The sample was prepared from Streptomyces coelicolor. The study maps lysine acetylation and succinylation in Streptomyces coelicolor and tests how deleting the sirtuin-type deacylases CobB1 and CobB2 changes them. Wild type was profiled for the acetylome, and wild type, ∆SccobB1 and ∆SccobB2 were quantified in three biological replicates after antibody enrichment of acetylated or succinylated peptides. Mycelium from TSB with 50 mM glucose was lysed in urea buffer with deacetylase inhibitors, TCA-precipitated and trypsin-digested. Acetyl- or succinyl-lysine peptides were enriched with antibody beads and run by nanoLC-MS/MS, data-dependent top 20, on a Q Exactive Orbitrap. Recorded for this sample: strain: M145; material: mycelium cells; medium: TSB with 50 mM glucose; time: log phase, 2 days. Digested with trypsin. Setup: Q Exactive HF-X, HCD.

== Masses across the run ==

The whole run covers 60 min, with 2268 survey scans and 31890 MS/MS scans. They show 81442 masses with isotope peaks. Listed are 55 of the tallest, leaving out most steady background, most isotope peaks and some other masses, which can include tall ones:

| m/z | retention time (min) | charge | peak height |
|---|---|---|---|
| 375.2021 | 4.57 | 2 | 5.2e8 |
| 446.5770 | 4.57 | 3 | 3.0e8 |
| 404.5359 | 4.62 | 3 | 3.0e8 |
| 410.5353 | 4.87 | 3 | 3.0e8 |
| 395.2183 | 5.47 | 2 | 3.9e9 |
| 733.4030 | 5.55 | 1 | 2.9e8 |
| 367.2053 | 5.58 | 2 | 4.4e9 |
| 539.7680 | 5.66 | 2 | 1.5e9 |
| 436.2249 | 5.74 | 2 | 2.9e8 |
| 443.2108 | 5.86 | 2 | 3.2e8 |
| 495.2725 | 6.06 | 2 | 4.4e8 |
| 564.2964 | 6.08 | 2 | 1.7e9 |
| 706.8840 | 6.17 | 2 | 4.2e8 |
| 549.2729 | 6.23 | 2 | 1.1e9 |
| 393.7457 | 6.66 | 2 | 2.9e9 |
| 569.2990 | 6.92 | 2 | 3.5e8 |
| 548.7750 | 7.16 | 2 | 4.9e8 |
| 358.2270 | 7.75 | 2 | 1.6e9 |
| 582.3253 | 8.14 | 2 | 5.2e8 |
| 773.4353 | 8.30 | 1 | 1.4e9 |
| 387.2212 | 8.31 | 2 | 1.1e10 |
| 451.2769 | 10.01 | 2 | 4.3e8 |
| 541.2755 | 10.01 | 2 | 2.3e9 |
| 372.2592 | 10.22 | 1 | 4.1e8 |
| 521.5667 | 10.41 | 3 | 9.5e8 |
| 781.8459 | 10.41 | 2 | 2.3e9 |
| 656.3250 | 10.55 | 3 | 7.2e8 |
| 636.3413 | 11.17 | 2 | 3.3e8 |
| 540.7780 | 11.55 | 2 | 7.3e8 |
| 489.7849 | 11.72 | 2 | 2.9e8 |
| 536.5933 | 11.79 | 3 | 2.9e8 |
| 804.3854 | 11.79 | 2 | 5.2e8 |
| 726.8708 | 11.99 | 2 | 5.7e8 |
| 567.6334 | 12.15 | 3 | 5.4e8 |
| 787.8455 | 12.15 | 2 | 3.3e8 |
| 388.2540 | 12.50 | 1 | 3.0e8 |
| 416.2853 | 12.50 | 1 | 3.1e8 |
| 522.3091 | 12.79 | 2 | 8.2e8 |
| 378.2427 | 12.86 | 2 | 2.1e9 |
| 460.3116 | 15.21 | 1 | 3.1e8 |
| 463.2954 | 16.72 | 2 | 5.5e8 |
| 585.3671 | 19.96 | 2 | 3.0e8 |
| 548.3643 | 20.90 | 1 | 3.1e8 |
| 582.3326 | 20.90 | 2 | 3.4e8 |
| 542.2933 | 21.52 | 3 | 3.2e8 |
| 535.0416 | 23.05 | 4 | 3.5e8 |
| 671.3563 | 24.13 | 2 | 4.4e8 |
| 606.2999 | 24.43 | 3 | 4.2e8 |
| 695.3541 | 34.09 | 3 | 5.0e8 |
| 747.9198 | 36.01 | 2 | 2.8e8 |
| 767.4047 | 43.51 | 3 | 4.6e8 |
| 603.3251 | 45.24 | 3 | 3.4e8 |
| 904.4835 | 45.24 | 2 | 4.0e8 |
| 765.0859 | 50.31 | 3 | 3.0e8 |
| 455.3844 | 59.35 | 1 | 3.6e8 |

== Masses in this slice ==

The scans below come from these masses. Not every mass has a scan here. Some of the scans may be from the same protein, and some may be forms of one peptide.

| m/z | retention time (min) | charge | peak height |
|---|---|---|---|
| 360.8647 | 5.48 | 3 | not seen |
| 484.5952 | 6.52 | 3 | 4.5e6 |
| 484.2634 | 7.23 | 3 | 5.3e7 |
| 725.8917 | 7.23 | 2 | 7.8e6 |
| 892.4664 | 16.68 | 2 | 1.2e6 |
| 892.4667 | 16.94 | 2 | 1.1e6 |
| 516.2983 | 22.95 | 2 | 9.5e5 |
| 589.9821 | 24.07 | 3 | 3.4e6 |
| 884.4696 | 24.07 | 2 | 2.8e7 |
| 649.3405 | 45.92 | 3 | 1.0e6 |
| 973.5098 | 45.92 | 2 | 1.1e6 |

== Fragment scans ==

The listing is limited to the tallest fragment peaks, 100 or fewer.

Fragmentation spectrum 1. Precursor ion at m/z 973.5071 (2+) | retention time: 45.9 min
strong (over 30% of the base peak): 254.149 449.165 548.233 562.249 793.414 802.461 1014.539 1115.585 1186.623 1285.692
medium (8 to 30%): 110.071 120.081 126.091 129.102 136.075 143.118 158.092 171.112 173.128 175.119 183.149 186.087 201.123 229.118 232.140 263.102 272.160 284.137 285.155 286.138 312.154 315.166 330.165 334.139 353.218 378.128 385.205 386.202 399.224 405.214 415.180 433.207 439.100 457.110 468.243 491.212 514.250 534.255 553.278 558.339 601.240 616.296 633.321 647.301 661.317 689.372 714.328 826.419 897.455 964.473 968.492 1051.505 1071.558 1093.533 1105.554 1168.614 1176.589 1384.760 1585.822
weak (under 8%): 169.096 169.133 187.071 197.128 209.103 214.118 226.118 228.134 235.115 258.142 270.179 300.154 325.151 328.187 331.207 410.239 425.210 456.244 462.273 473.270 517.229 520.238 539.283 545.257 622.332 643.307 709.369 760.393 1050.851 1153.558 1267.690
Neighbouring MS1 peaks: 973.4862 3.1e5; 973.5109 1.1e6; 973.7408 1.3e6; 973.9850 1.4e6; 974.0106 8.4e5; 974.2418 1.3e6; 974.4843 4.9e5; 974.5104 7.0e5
Proposed sequence: LDFDAVVATPDLMGK(+42.01)VGR
Probability: 99%
Next best: none in contention
Source protein: Large ribosomal subunit protein uL1 (rplA, P48950)
Fragment annotation: 120.081 is Imm-F, 126.091 is Imm-K(ac)-NH3, 143.118 is Imm-K(ac), 158.092 is y(1)-NH3, 175.119 is y(1), 201.123 is a(2), 229.118 is b(2), 232.140 is y(2), 254.149 is int. VAT-H2O, 270.179 is int. AVV, 272.160 is int. VAT, 286.138 is int. DAV, 331.207 is y(3), 334.139 is int. FDA, 378.128 is int. DFD, 385.205 is int. DAVV, 433.207 is int. FDAV, 449.165 is int. DFDA, 491.212 is b(4), 534.255 is a(5), 558.339 is y(5), 562.249 is b(5), 633.321 is a(6), 643.307 is b(6)-H2O, 661.317 is b(6), 689.372 is y(6), 760.393 is b(7), 802.461 is y(7), 1014.539 is y(9), 1115.585 is y(10), 1168.614 is y(11)-H2O, 1186.623 is y(11), 1267.690 is y(12)-H2O, 1285.692 is y(12), 1384.760 is y(13)

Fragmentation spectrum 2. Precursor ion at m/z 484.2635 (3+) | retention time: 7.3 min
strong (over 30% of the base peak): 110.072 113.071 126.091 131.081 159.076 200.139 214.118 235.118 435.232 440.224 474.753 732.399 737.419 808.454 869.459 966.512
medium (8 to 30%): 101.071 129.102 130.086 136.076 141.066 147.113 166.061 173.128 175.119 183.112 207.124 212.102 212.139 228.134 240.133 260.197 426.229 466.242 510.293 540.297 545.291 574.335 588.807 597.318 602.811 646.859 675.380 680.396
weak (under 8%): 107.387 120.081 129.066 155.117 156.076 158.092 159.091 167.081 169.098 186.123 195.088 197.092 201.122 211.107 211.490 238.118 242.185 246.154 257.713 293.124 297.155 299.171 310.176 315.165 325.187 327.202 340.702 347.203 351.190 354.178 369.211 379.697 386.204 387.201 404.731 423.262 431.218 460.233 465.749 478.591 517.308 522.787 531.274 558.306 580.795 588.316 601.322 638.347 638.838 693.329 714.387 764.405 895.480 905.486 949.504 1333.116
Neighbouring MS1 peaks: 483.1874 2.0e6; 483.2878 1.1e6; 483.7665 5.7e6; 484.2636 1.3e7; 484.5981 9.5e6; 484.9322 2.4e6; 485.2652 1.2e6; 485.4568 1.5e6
Proposed sequence: GTVNLPHGTGK(+42.01)TAR
Probability: 99%
Next best: none in contention
Source protein: Large ribosomal subunit protein uL1 (rplA, P48950)
Fragment annotation: 110.072 is Imm-H, 126.091 is Imm-K(ac)-NH3, 131.081 is a(2), 141.066 is b(2)-H2O, 158.092 is y(1)-NH3, 159.076 is b(2), 173.128 is int. TV-CO, 175.119 is y(1), 183.112 is int. TV-H2O, 186.123 is int. VN-CO, 195.088 is int. HG, 200.139 is int. NL-CO, 201.122 is int. TV, 207.124 is int. PH-CO, 214.118 is int. VN, 228.134 is int. NL, 235.118 is int. PH, 240.133 is b(3)-H2O, 246.154 is y(2), 297.155 is int. TVN-H2O, 315.165 is int. TVN, 325.187 is int. NLP, 327.202 is int. VNL, 347.203 is y(3), 351.190 is b(7)-H2O 2+, 354.178 is b(4)-H2O, 379.697 is b(8)-H2O 2+, 386.204 is int. GTGK(+42.01), 426.229 is y(8)-H2O 2+, 435.232 is y(8) 2+, 474.753 is y(9)-H2O 2+, 478.591 is p-NH3 3+, 517.308 is y(4), 540.297 is y(10) 2+, 574.335 is y(5), 588.316 is y(11)-H2O 2+, 588.807 is y(11)-NH3 2+, 597.318 is y(11) 2+, 638.347 is y(12)-NH3 2+, 638.838 is b(13) 2+, 646.859 is y(12) 2+, 675.380 is y(6), 714.387 is y(7)-H2O, 732.399 is y(7), 869.459 is y(8), 966.512 is y(9)

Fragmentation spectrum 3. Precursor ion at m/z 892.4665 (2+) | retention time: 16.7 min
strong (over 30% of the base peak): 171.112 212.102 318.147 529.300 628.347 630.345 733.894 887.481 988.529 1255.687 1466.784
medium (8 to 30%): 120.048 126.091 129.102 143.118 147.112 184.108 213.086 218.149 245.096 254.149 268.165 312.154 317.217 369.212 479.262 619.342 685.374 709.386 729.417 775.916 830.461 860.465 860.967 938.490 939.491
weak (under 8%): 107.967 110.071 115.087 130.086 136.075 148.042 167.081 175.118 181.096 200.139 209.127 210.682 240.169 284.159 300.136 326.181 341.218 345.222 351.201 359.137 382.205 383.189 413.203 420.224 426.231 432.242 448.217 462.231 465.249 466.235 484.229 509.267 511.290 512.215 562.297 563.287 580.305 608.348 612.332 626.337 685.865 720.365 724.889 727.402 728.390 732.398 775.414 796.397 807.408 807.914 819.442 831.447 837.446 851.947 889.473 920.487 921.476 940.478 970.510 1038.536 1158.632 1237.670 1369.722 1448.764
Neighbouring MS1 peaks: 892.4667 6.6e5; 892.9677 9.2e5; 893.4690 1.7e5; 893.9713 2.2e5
Proposed sequence: GLM(+15.99)PNPK(+42.01)TGTVTPDVAK
Probability: 99%
Next best: none in contention
Source protein: Large ribosomal subunit protein uL1 (rplA, P48950)
Fragment annotation: 126.091 is Imm-K(ac)-NH3, 129.102 is y(1)-H2O, 130.086 is y(1)-NH3, 143.118 is a(2), 147.112 is y(1), 171.112 is b(2), 184.108 is int. PN-CO, 200.139 is y(2)-H2O, 212.102 is int. PN, 213.086 is int. PD, 218.149 is y(2), 240.169 is int. PK(+42.01)-CO, 245.096 is int. M(+15.99)P, 254.149 is b(3)-CH4SO, 268.165 is int. PK(+42.01), 300.136 is b(3)-H2O, 312.154 is int. PDV, 317.217 is y(3), 318.147 is b(3), 351.201 is b(4)-CH4SO, 359.137 is int. M(+15.99)PN, 369.212 is int. PK(+42.01)T, 382.205 is int. NPK(+42.01), 383.189 is int. PDVA, 413.203 is int. VTPD, 426.231 is int. PK(+42.01)TG, 432.242 is y(4), 479.262 is int. PNPK(+42.01), 511.290 is y(5)-H2O, 512.215 is b(5)-NH3, 529.300 is y(5), 562.297 is b(6)-CH4SO, 580.305 is int. PNPK(+42.01)T, 612.332 is y(6)-H2O, 619.342 is y(12)-H2O 2+, 628.347 is y(12) 2+, 630.345 is y(6), 685.374 is y(13) 2+, 724.889 is y(14)-H2O 2+, 729.417 is y(7), 732.398 is b(7)-CH4SO, 733.894 is y(14) 2+, 775.414 is y(15)-CH4SO 2+, 775.916 is y(15)-CH4SO 2+ 13C, 796.397 is b(7), 807.408 is y(15) 2+, 807.914 is y(15) 2+ 13C, 830.461 is y(8), 860.465 is p-CH4SO 2+, 860.967 is p-CH4SO 2+ 13C, 887.481 is y(9), 970.510 is y(10)-H2O, 988.529 is y(10), 1158.632 is y(11), 1237.670 is y(12)-H2O, 1255.687 is y(12), 1369.722 is y(13), 1448.764 is y(14)-H2O, 1466.784 is y(14)

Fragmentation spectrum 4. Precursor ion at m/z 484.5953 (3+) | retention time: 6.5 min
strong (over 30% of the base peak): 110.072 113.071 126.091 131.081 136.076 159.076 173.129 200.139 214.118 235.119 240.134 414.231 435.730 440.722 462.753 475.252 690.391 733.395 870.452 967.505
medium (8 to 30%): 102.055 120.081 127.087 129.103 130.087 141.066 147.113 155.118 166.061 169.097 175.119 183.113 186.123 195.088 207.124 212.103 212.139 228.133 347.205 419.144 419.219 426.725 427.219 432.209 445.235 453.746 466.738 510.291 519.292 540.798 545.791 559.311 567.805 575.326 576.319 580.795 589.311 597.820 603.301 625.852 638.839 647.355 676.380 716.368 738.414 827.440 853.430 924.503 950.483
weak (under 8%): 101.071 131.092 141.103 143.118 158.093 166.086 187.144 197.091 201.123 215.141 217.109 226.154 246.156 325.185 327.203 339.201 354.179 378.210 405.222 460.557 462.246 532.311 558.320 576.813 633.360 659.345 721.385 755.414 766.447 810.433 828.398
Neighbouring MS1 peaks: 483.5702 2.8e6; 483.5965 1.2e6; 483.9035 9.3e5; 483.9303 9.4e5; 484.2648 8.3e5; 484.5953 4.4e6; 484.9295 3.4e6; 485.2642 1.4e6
Relative to scan 2, this peptide measures about 1.00 Da heavier. Shared peaks include scan 2's b(2), y(1), y(2) and y(3). Moved by the same mass, divided by the ion's charge: scan 2's y(5) to 575.326, y(6) to 676.380, y(7) to 733.395, y(8) to 870.452, y(8) 2+ to 435.730.
Proposed sequence: GTVNLPHGTGK(+43.01)TAR
Probability: 85%
Next best: none in contention
Source protein: Large ribosomal subunit protein uL1 (rplA, P48950)
Fragment annotation: 110.072 is Imm-H, 131.081 is a(2), 141.066 is b(2)-H2O, 158.093 is y(1)-NH3, 159.076 is b(2), 173.129 is int. TV-CO, 175.119 is y(1), 183.113 is int. TV-H2O, 186.123 is int. VN-CO, 195.088 is int. HG, 200.139 is int. NL-CO, 201.123 is int. TV, 207.124 is int. PH-CO, 214.118 is int. VN, 228.133 is int. NL, 235.119 is int. PH, 240.134 is b(3)-H2O, 246.156 is y(2), 325.185 is int. NLP, 327.203 is int. VNL, 347.205 is y(3), 354.179 is b(4)-H2O, 405.222 is int. LPHG, 426.725 is y(8)-H2O 2+, 427.219 is y(8)-NH3 2+, 435.730 is y(8) 2+, 462.246 is int. NLPH, 475.252 is y(9)-H2O 2+, 540.798 is y(10) 2+, 575.326 is y(5), 589.311 is y(11)-NH3 2+, 597.820 is y(11) 2+, 638.839 is y(12)-NH3 2+, 647.355 is y(12) 2+, 659.345 is y(6)-NH3, 676.380 is y(6), 716.368 is y(7)-NH3, 733.395 is y(7), 853.430 is y(8)-NH3, 870.452 is y(8), 950.483 is y(9)-NH3, 967.505 is y(9)

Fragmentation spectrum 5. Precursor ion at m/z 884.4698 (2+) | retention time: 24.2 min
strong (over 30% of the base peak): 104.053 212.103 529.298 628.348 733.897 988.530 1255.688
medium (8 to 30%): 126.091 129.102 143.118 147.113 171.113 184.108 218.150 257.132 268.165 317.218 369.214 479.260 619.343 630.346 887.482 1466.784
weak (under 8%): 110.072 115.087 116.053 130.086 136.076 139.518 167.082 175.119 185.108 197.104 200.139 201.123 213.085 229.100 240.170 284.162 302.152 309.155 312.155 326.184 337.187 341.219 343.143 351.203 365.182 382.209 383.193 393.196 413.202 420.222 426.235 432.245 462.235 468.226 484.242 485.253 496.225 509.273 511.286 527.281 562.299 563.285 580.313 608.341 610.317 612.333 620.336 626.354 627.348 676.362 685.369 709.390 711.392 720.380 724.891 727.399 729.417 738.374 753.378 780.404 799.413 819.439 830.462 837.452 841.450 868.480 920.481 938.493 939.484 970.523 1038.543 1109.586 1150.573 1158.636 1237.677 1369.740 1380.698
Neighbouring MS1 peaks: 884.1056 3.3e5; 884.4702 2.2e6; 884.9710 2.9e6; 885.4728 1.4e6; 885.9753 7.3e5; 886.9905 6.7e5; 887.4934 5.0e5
Against scan 3, this peptide measures about 15.99 Da lighter. Recurring here: scan 3's y(10), y(11), y(12), y(12) 2+, y(13), y(13) 2+, y(14) and y(14) 2+. Shifted by that mass, divided by the ion's charge: that scan's b(3) to 302.152, b(7) to 780.404, y(15) 2+ to 799.413.
Proposed sequence: GLMPNPK(+42.01)TGTVTPDVAK
Probability: 99%
Next best: none in contention
Source protein: Large ribosomal subunit protein uL1 (rplA, P48950)
Fragment annotation: 104.053 is Imm-M, 126.091 is Imm-K(ac)-NH3, 129.102 is y(1)-H2O, 130.086 is y(1)-NH3, 143.118 is a(2), 147.113 is y(1), 171.113 is b(2), 184.108 is int. PN-CO, 200.139 is y(2)-H2O, 201.123 is y(2)-NH3, 212.103 is int. PN, 213.085 is int. PD, 218.150 is y(2), 229.100 is int. MP, 240.170 is int. PK(+42.01)-CO, 268.165 is int. PK(+42.01), 302.152 is b(3), 309.155 is int. PNP, 312.155 is int. PDV, 317.218 is y(3), 343.143 is int. MPN, 351.203 is int. PK(+42.01)T-H2O, 369.214 is int. PK(+42.01)T, 382.209 is int. NPK(+42.01), 383.193 is int. PDVA, 413.202 is int. VTPD, 426.235 is int. PK(+42.01)TG, 432.245 is y(4), 479.260 is int. PNPK(+42.01), 496.225 is b(5)-NH3, 511.286 is y(5)-H2O, 527.281 is int. PK(+42.01)TGT, 529.298 is y(5), 580.313 is int. PNPK(+42.01)T, 612.333 is y(6)-H2O, 619.343 is y(12)-H2O 2+, 626.354 is int. PK(+42.01)TGTV, 628.348 is y(12) 2+, 630.346 is y(6), 676.362 is y(13)-H2O 2+, 685.369 is y(13) 2+, 724.891 is y(14)-H2O 2+, 729.417 is y(7), 733.897 is y(14) 2+, 780.404 is b(7), 799.413 is y(15) 2+, 830.462 is y(8), 887.482 is y(9), 970.523 is y(10)-H2O, 988.530 is y(10), 1158.636 is y(11), 1237.677 is y(12)-H2O, 1255.688 is y(12), 1369.740 is y(13), 1466.784 is y(14)

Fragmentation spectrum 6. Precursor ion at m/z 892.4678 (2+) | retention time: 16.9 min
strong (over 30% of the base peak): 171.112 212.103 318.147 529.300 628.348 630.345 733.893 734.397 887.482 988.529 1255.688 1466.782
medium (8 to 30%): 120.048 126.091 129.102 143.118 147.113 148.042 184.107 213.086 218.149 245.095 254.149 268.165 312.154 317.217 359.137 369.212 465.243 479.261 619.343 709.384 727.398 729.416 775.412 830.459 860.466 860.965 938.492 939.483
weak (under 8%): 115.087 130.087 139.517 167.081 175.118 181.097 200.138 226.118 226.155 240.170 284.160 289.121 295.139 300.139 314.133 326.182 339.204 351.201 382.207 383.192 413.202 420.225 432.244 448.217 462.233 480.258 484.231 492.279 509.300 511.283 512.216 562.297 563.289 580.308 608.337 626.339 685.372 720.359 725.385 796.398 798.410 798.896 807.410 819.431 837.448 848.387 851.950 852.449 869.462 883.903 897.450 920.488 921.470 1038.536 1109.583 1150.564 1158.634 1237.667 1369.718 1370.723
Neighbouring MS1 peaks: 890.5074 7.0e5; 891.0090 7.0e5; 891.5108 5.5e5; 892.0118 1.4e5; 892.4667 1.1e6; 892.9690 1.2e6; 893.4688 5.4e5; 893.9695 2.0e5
Same precursor as scan 3 and at about the same time. Shared peaks include that scan's y(11), y(12), y(12) 2+, y(13), y(13) 2+, y(14), y(14) 2+ and y(15) 2+.
Proposed sequence: GLM(+15.99)PNPK(+42.01)TGTVTPDVAK
Probability: 99%
Next best: none in contention
Source protein: Large ribosomal subunit protein uL1 (rplA, P48950)
Fragment annotation: 126.091 is Imm-K(ac)-NH3, 129.102 is y(1)-H2O, 130.087 is y(1)-NH3, 143.118 is a(2), 147.113 is y(1), 171.112 is b(2), 184.107 is int. PN-CO, 200.138 is y(2)-H2O, 212.103 is int. PN, 213.086 is int. PD, 218.149 is y(2), 240.170 is int. PK(+42.01)-CO, 245.095 is int. M(+15.99)P, 254.149 is b(3)-CH4SO, 268.165 is int. PK(+42.01), 300.139 is b(3)-H2O, 312.154 is int. PDV, 314.133 is int. TPD, 317.217 is y(3), 318.147 is b(3), 351.201 is b(4)-CH4SO, 359.137 is int. M(+15.99)PN, 369.212 is int. PK(+42.01)T, 382.207 is int. NPK(+42.01), 383.192 is int. PDVA, 413.202 is int. VTPD, 432.244 is y(4), 465.243 is b(5)-CH4SO, 479.261 is int. PNPK(+42.01), 511.283 is y(5)-H2O, 512.216 is b(5)-NH3, 529.300 is y(5), 562.297 is b(6)-CH4SO, 580.308 is int. PNPK(+42.01)T, 619.343 is y(12)-H2O 2+, 628.348 is y(12) 2+, 630.345 is y(6), 685.372 is y(13) 2+, 725.385 is y(14)-NH3 2+, 729.416 is y(7), 733.893 is y(14) 2+, 734.397 is y(14) 2+ 13C, 775.412 is y(15)-CH4SO 2+, 796.398 is b(7), 798.410 is y(15)-H2O 2+, 798.896 is y(15)-NH3 2+, 807.410 is y(15) 2+, 830.459 is y(8), 860.466 is p-CH4SO 2+, 860.965 is p-CH4SO 2+ 13C, 887.482 is y(9), 897.450 is b(8), 988.529 is y(10), 1158.634 is y(11), 1237.667 is y(12)-H2O, 1255.688 is y(12), 1369.718 is y(13), 1370.723 is y(13) 13C, 1466.782 is y(14)

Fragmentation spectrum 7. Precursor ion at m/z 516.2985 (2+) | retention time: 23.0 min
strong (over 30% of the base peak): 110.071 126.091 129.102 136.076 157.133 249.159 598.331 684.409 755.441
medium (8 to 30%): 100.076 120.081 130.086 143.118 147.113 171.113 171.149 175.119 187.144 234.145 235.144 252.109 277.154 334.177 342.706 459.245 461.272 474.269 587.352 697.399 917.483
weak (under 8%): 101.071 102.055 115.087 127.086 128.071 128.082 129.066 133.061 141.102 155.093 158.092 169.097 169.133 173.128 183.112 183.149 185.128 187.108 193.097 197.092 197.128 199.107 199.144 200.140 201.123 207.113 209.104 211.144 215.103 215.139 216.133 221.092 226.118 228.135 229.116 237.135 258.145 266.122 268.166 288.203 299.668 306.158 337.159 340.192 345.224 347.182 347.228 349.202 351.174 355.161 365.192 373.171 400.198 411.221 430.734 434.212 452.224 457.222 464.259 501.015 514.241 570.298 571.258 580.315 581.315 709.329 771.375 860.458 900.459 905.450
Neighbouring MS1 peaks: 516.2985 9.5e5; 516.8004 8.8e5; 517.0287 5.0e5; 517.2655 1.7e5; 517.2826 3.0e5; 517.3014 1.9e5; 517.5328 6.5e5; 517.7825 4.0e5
Proposed sequence: LYAPLEAVR
Probability: 90%
Next best: none in contention
Source protein: Large ribosomal subunit protein uL1 (rplA, P48950)
Fragment annotation: 102.055 is Imm-E, 136.076 is Imm-Y, 158.092 is y(1)-NH3, 175.119 is y(1), 249.159 is a(2), 277.154 is b(2), 342.706 is y(6) 2+, 345.224 is y(3), 411.221 is int. APLE, 474.269 is y(4), 587.352 is y(5), 684.409 is y(6), 755.441 is y(7)

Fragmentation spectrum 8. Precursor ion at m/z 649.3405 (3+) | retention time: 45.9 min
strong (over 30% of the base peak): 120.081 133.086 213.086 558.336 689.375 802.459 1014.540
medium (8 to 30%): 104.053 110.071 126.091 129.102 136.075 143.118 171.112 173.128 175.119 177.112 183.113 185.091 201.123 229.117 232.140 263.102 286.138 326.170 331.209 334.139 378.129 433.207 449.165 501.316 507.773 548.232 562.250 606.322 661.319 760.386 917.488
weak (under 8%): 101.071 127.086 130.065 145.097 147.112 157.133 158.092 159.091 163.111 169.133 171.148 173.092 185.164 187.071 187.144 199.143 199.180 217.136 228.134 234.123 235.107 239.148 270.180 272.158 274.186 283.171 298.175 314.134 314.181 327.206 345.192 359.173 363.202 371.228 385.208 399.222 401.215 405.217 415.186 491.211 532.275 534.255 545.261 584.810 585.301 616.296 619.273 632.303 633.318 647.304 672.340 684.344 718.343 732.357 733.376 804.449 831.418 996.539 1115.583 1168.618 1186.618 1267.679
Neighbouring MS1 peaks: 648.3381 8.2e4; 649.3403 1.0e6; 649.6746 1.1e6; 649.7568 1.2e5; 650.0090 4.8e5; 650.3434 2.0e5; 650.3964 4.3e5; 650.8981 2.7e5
Same neutral mass as scan 1, in a different charge state and at about the same time. Shared peaks include that scan's y(2), y(3), y(5), y(6), y(7), y(9), y(10) and y(11).
Proposed sequence: LDFDAVVATPDLMGK(+42.01)VGR
Probability: 99%
Next best: none in contention
Source protein: Large ribosomal subunit protein uL1 (rplA, P48950)
Fragment annotation: 104.053 is Imm-M, 120.081 is Imm-F, 126.091 is Imm-K(ac)-NH3, 143.118 is Imm-K(ac), 145.097 is int. AT-CO, 158.092 is y(1)-NH3, 171.112 is int. AV, 171.148 is int. VV-CO, 173.092 is int. AT, 175.119 is y(1), 185.091 is int. PD-CO, 187.071 is int. DA, 199.143 is int. VV, 201.123 is a(2), 213.086 is int. PD, 228.134 is int. GK(+42.01), 229.117 is b(2), 232.140 is y(2), 235.107 is int. DF-CO, 263.102 is int. DF, 270.180 is int. K(+42.01)V, 272.158 is int. VAT, 286.138 is int. DAV, 314.134 is int. TPD, 314.181 is y(3)-NH3, 326.170 is int. PDL, 331.209 is y(3), 334.139 is int. FDA, 345.192 is y(6) 2+, 359.173 is int. MGK(+42.01), 371.228 is int. VVAT, 378.129 is int. DFD, 385.208 is int. DAVV, 433.207 is int. FDAV, 449.165 is int. DFDA, 491.211 is b(4), 501.316 is y(4), 507.773 is y(9) 2+, 534.255 is a(5), 558.336 is y(5), 562.250 is b(5), 584.810 is y(11)-H2O 2+, 585.301 is y(11)-NH3 2+, 661.319 is b(6), 689.375 is y(6), 760.386 is b(7), 802.459 is y(7), 831.418 is b(8), 917.488 is y(8), 996.539 is y(9)-H2O, 1014.540 is y(9), 1115.583 is y(10), 1168.618 is y(11)-H2O, 1186.618 is y(11), 1267.679 is y(12)-H2O

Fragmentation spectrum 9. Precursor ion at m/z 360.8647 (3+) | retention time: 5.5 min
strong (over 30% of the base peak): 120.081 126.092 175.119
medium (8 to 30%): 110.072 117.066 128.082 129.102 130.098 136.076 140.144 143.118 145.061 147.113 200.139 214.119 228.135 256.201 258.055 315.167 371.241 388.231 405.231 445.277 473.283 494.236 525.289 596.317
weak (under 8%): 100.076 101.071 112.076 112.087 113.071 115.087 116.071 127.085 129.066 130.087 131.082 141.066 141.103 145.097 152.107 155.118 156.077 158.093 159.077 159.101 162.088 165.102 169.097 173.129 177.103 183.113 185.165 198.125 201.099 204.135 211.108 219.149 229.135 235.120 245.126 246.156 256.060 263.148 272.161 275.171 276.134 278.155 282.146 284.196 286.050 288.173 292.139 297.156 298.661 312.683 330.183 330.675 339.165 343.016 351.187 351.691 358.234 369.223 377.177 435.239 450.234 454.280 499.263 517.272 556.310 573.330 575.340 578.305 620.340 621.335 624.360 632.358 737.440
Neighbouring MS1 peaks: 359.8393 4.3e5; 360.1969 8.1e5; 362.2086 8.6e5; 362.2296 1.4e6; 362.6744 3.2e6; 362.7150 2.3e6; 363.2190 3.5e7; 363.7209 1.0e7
Against scan 2, the neutral mass is about 370.20 Da lighter. Shared peaks include scan 2's b(2). Moved by the same mass: that scan's y(4) to 147.113 (y(1) here), y(5) to 204.135 (y(2) here), y(8) to 499.263 (y(5) here), y(9) to 596.317 (y(6) here).
Proposed sequence: GTVNLPHGTGK
Probability: 55%
Next best: none in contention
Source protein: Large ribosomal subunit protein uL1 (rplA, P48950), if the peptide is right
Fragment annotation: 110.072 is Imm-H, 129.102 is y(1)-H2O, 130.087 is y(1)-NH3, 131.082 is a(2), 141.066 is b(2)-H2O, 147.113 is y(1), 159.077 is b(2), 204.135 is y(2), 298.661 is y(6) 2+, 351.187 is b(7)-H2O 2+, 499.263 is y(5), 578.305 is y(6)-H2O, 596.317 is y(6)

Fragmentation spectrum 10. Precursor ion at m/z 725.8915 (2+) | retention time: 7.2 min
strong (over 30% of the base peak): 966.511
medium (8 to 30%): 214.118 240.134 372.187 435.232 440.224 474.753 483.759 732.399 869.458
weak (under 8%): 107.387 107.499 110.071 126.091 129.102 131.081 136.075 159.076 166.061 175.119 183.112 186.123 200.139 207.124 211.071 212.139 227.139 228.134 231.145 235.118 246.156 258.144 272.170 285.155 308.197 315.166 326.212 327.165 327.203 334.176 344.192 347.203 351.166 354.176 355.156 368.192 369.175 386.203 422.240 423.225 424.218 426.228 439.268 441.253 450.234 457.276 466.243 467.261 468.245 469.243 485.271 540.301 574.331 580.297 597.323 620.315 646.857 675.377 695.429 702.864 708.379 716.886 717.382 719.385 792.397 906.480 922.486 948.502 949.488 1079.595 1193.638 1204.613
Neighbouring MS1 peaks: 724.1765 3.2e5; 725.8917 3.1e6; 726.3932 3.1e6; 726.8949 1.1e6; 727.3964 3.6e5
Same neutral mass as scan 2, in a different charge state and at about the same time. Recurring here: scan 2's y(6), y(7), y(8), y(8) 2+, y(9), y(10) 2+, y(11) 2+ and y(12) 2+.
Proposed sequence: GTVNLPHGTGK(+42.01)TAR
Probability: 99%
Next best: none in contention
Source protein: Large ribosomal subunit protein uL1 (rplA, P48950)
Fragment annotation: 110.071 is Imm-H, 126.091 is Imm-K(ac)-NH3, 131.081 is a(2), 159.076 is b(2), 175.119 is y(1), 186.123 is int. VN-CO, 200.139 is int. NL-CO, 207.124 is int. PH-CO, 214.118 is int. VN, 228.134 is int. NL, 235.118 is int. PH, 240.134 is b(3)-H2O, 246.156 is y(2), 258.144 is b(3), 315.166 is int. TVN, 327.203 is int. VNL, 344.192 is a(4), 347.203 is y(3), 354.176 is b(4)-H2O, 355.156 is b(4)-NH3, 372.187 is b(4), 386.203 is int. GTGK(+42.01), 426.228 is y(8)-H2O 2+, 435.232 is y(8) 2+, 457.276 is a(5), 467.261 is b(5)-H2O, 468.245 is b(5)-NH3, 474.753 is y(9)-H2O 2+, 483.759 is y(9) 2+, 485.271 is b(5), 540.301 is y(10) 2+, 574.331 is y(5), 597.323 is y(11) 2+, 620.315 is int. PHGTGK(+42.01), 646.857 is y(12) 2+, 675.377 is y(6), 716.886 is p-H2O 2+, 717.382 is p-NH3 2+, 719.385 is b(7), 732.399 is y(7), 869.458 is y(8), 948.502 is y(9)-H2O, 949.488 is y(9)-NH3, 966.511 is y(9), 1079.595 is y(10), 1193.638 is y(11)

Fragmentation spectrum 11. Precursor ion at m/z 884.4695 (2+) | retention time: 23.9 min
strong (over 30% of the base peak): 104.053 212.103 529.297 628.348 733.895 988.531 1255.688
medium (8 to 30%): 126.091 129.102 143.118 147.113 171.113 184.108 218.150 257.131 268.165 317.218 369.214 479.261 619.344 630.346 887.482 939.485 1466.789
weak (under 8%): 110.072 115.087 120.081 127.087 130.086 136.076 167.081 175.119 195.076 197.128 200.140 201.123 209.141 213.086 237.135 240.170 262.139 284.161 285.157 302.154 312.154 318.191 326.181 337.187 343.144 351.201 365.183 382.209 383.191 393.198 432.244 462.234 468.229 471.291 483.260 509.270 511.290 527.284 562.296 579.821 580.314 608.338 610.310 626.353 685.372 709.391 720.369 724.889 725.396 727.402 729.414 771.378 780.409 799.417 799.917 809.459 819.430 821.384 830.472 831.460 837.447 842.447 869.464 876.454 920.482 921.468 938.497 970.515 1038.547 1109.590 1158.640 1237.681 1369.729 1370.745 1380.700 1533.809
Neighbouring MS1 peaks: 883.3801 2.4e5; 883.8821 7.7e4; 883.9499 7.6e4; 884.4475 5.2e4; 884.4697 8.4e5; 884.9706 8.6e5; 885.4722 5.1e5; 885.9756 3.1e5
The same precursor as scan 5 and at about the same time. Recurring here: that scan's y(11), y(12), y(12) 2+, y(13), y(13) 2+, y(14), y(14) 2+ and y(15) 2+.
Proposed sequence: GLMPNPK(+42.01)TGTVTPDVAK
Probability: 99%
Next best: none in contention
Source protein: Large ribosomal subunit protein uL1 (rplA, P48950)
Fragment annotation: 104.053 is Imm-M, 126.091 is Imm-K(ac)-NH3, 129.102 is y(1)-H2O, 130.086 is y(1)-NH3, 143.118 is a(2), 147.113 is y(1), 171.113 is b(2), 184.108 is int. PN-CO, 200.140 is y(2)-H2O, 201.123 is y(2)-NH3, 212.103 is int. PN, 213.086 is int. PD, 218.150 is y(2), 240.170 is int. PK(+42.01)-CO, 268.165 is int. PK(+42.01), 302.154 is b(3), 312.154 is int. PDV, 317.218 is y(3), 343.144 is int. MPN, 351.201 is int. PK(+42.01)T-H2O, 369.214 is int. PK(+42.01)T, 382.209 is int. NPK(+42.01), 383.191 is int. PDVA, 432.244 is y(4), 479.261 is int. PNPK(+42.01), 483.260 is int. NPK(+42.01)T, 511.290 is y(5)-H2O, 527.284 is int. PK(+42.01)TGT, 529.297 is y(5), 579.821 is y(11) 2+, 619.344 is y(12)-H2O 2+, 626.353 is int. PK(+42.01)TGTV, 628.348 is y(12) 2+, 630.346 is y(6), 685.372 is y(13) 2+, 724.889 is y(14)-H2O 2+, 725.396 is y(14)-H2O 2+ 13C, 729.414 is y(7), 733.895 is y(14) 2+, 780.409 is b(7), 799.417 is y(15) 2+, 799.917 is y(15) 2+ 13C, 869.464 is y(9)-H2O, 887.482 is y(9), 970.515 is y(10)-H2O, 988.531 is y(10), 1158.640 is y(11), 1237.681 is y(12)-H2O, 1255.688 is y(12), 1369.729 is y(13), 1466.789 is y(14)

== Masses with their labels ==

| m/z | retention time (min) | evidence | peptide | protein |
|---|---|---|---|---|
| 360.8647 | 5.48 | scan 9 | GTVNLPHGTGK (uncertain) | rplA, if the peptide is right |
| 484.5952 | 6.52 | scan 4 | GTVNLPHGTGK(+43.01)TAR | rplA |
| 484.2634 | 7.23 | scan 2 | GTVNLPHGTGK(+42.01)TAR | rplA |
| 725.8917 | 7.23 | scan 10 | GTVNLPHGTGK(+42.01)TAR | rplA |
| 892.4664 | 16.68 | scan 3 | GLM(+15.99)PNPK(+42.01)TGTVTPDVAK | rplA |
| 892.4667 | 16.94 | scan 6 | GLM(+15.99)PNPK(+42.01)TGTVTPDVAK | rplA |
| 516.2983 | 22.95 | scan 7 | LYAPLEAVR | rplA |
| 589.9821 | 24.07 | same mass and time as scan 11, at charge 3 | GLMPNPK(+42.01)TGTVTPDVAK | rplA |
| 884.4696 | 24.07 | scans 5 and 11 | GLMPNPK(+42.01)TGTVTPDVAK | rplA |
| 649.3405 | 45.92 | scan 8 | LDFDAVVATPDLMGK(+42.01)VGR | rplA |
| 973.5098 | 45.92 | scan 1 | LDFDAVVATPDLMGK(+42.01)VGR | rplA |

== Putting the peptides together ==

- Scans 1, 2, 3, 4, 5, 6, 7, 8, 10 and 11: 4 peptides of Large ribosomal subunit protein uL1 (rplA, P48950). These scans cover residues 20-28, 61-74, 109-126 and 135-151 of its 241 residues. Scan 9 may belong here too.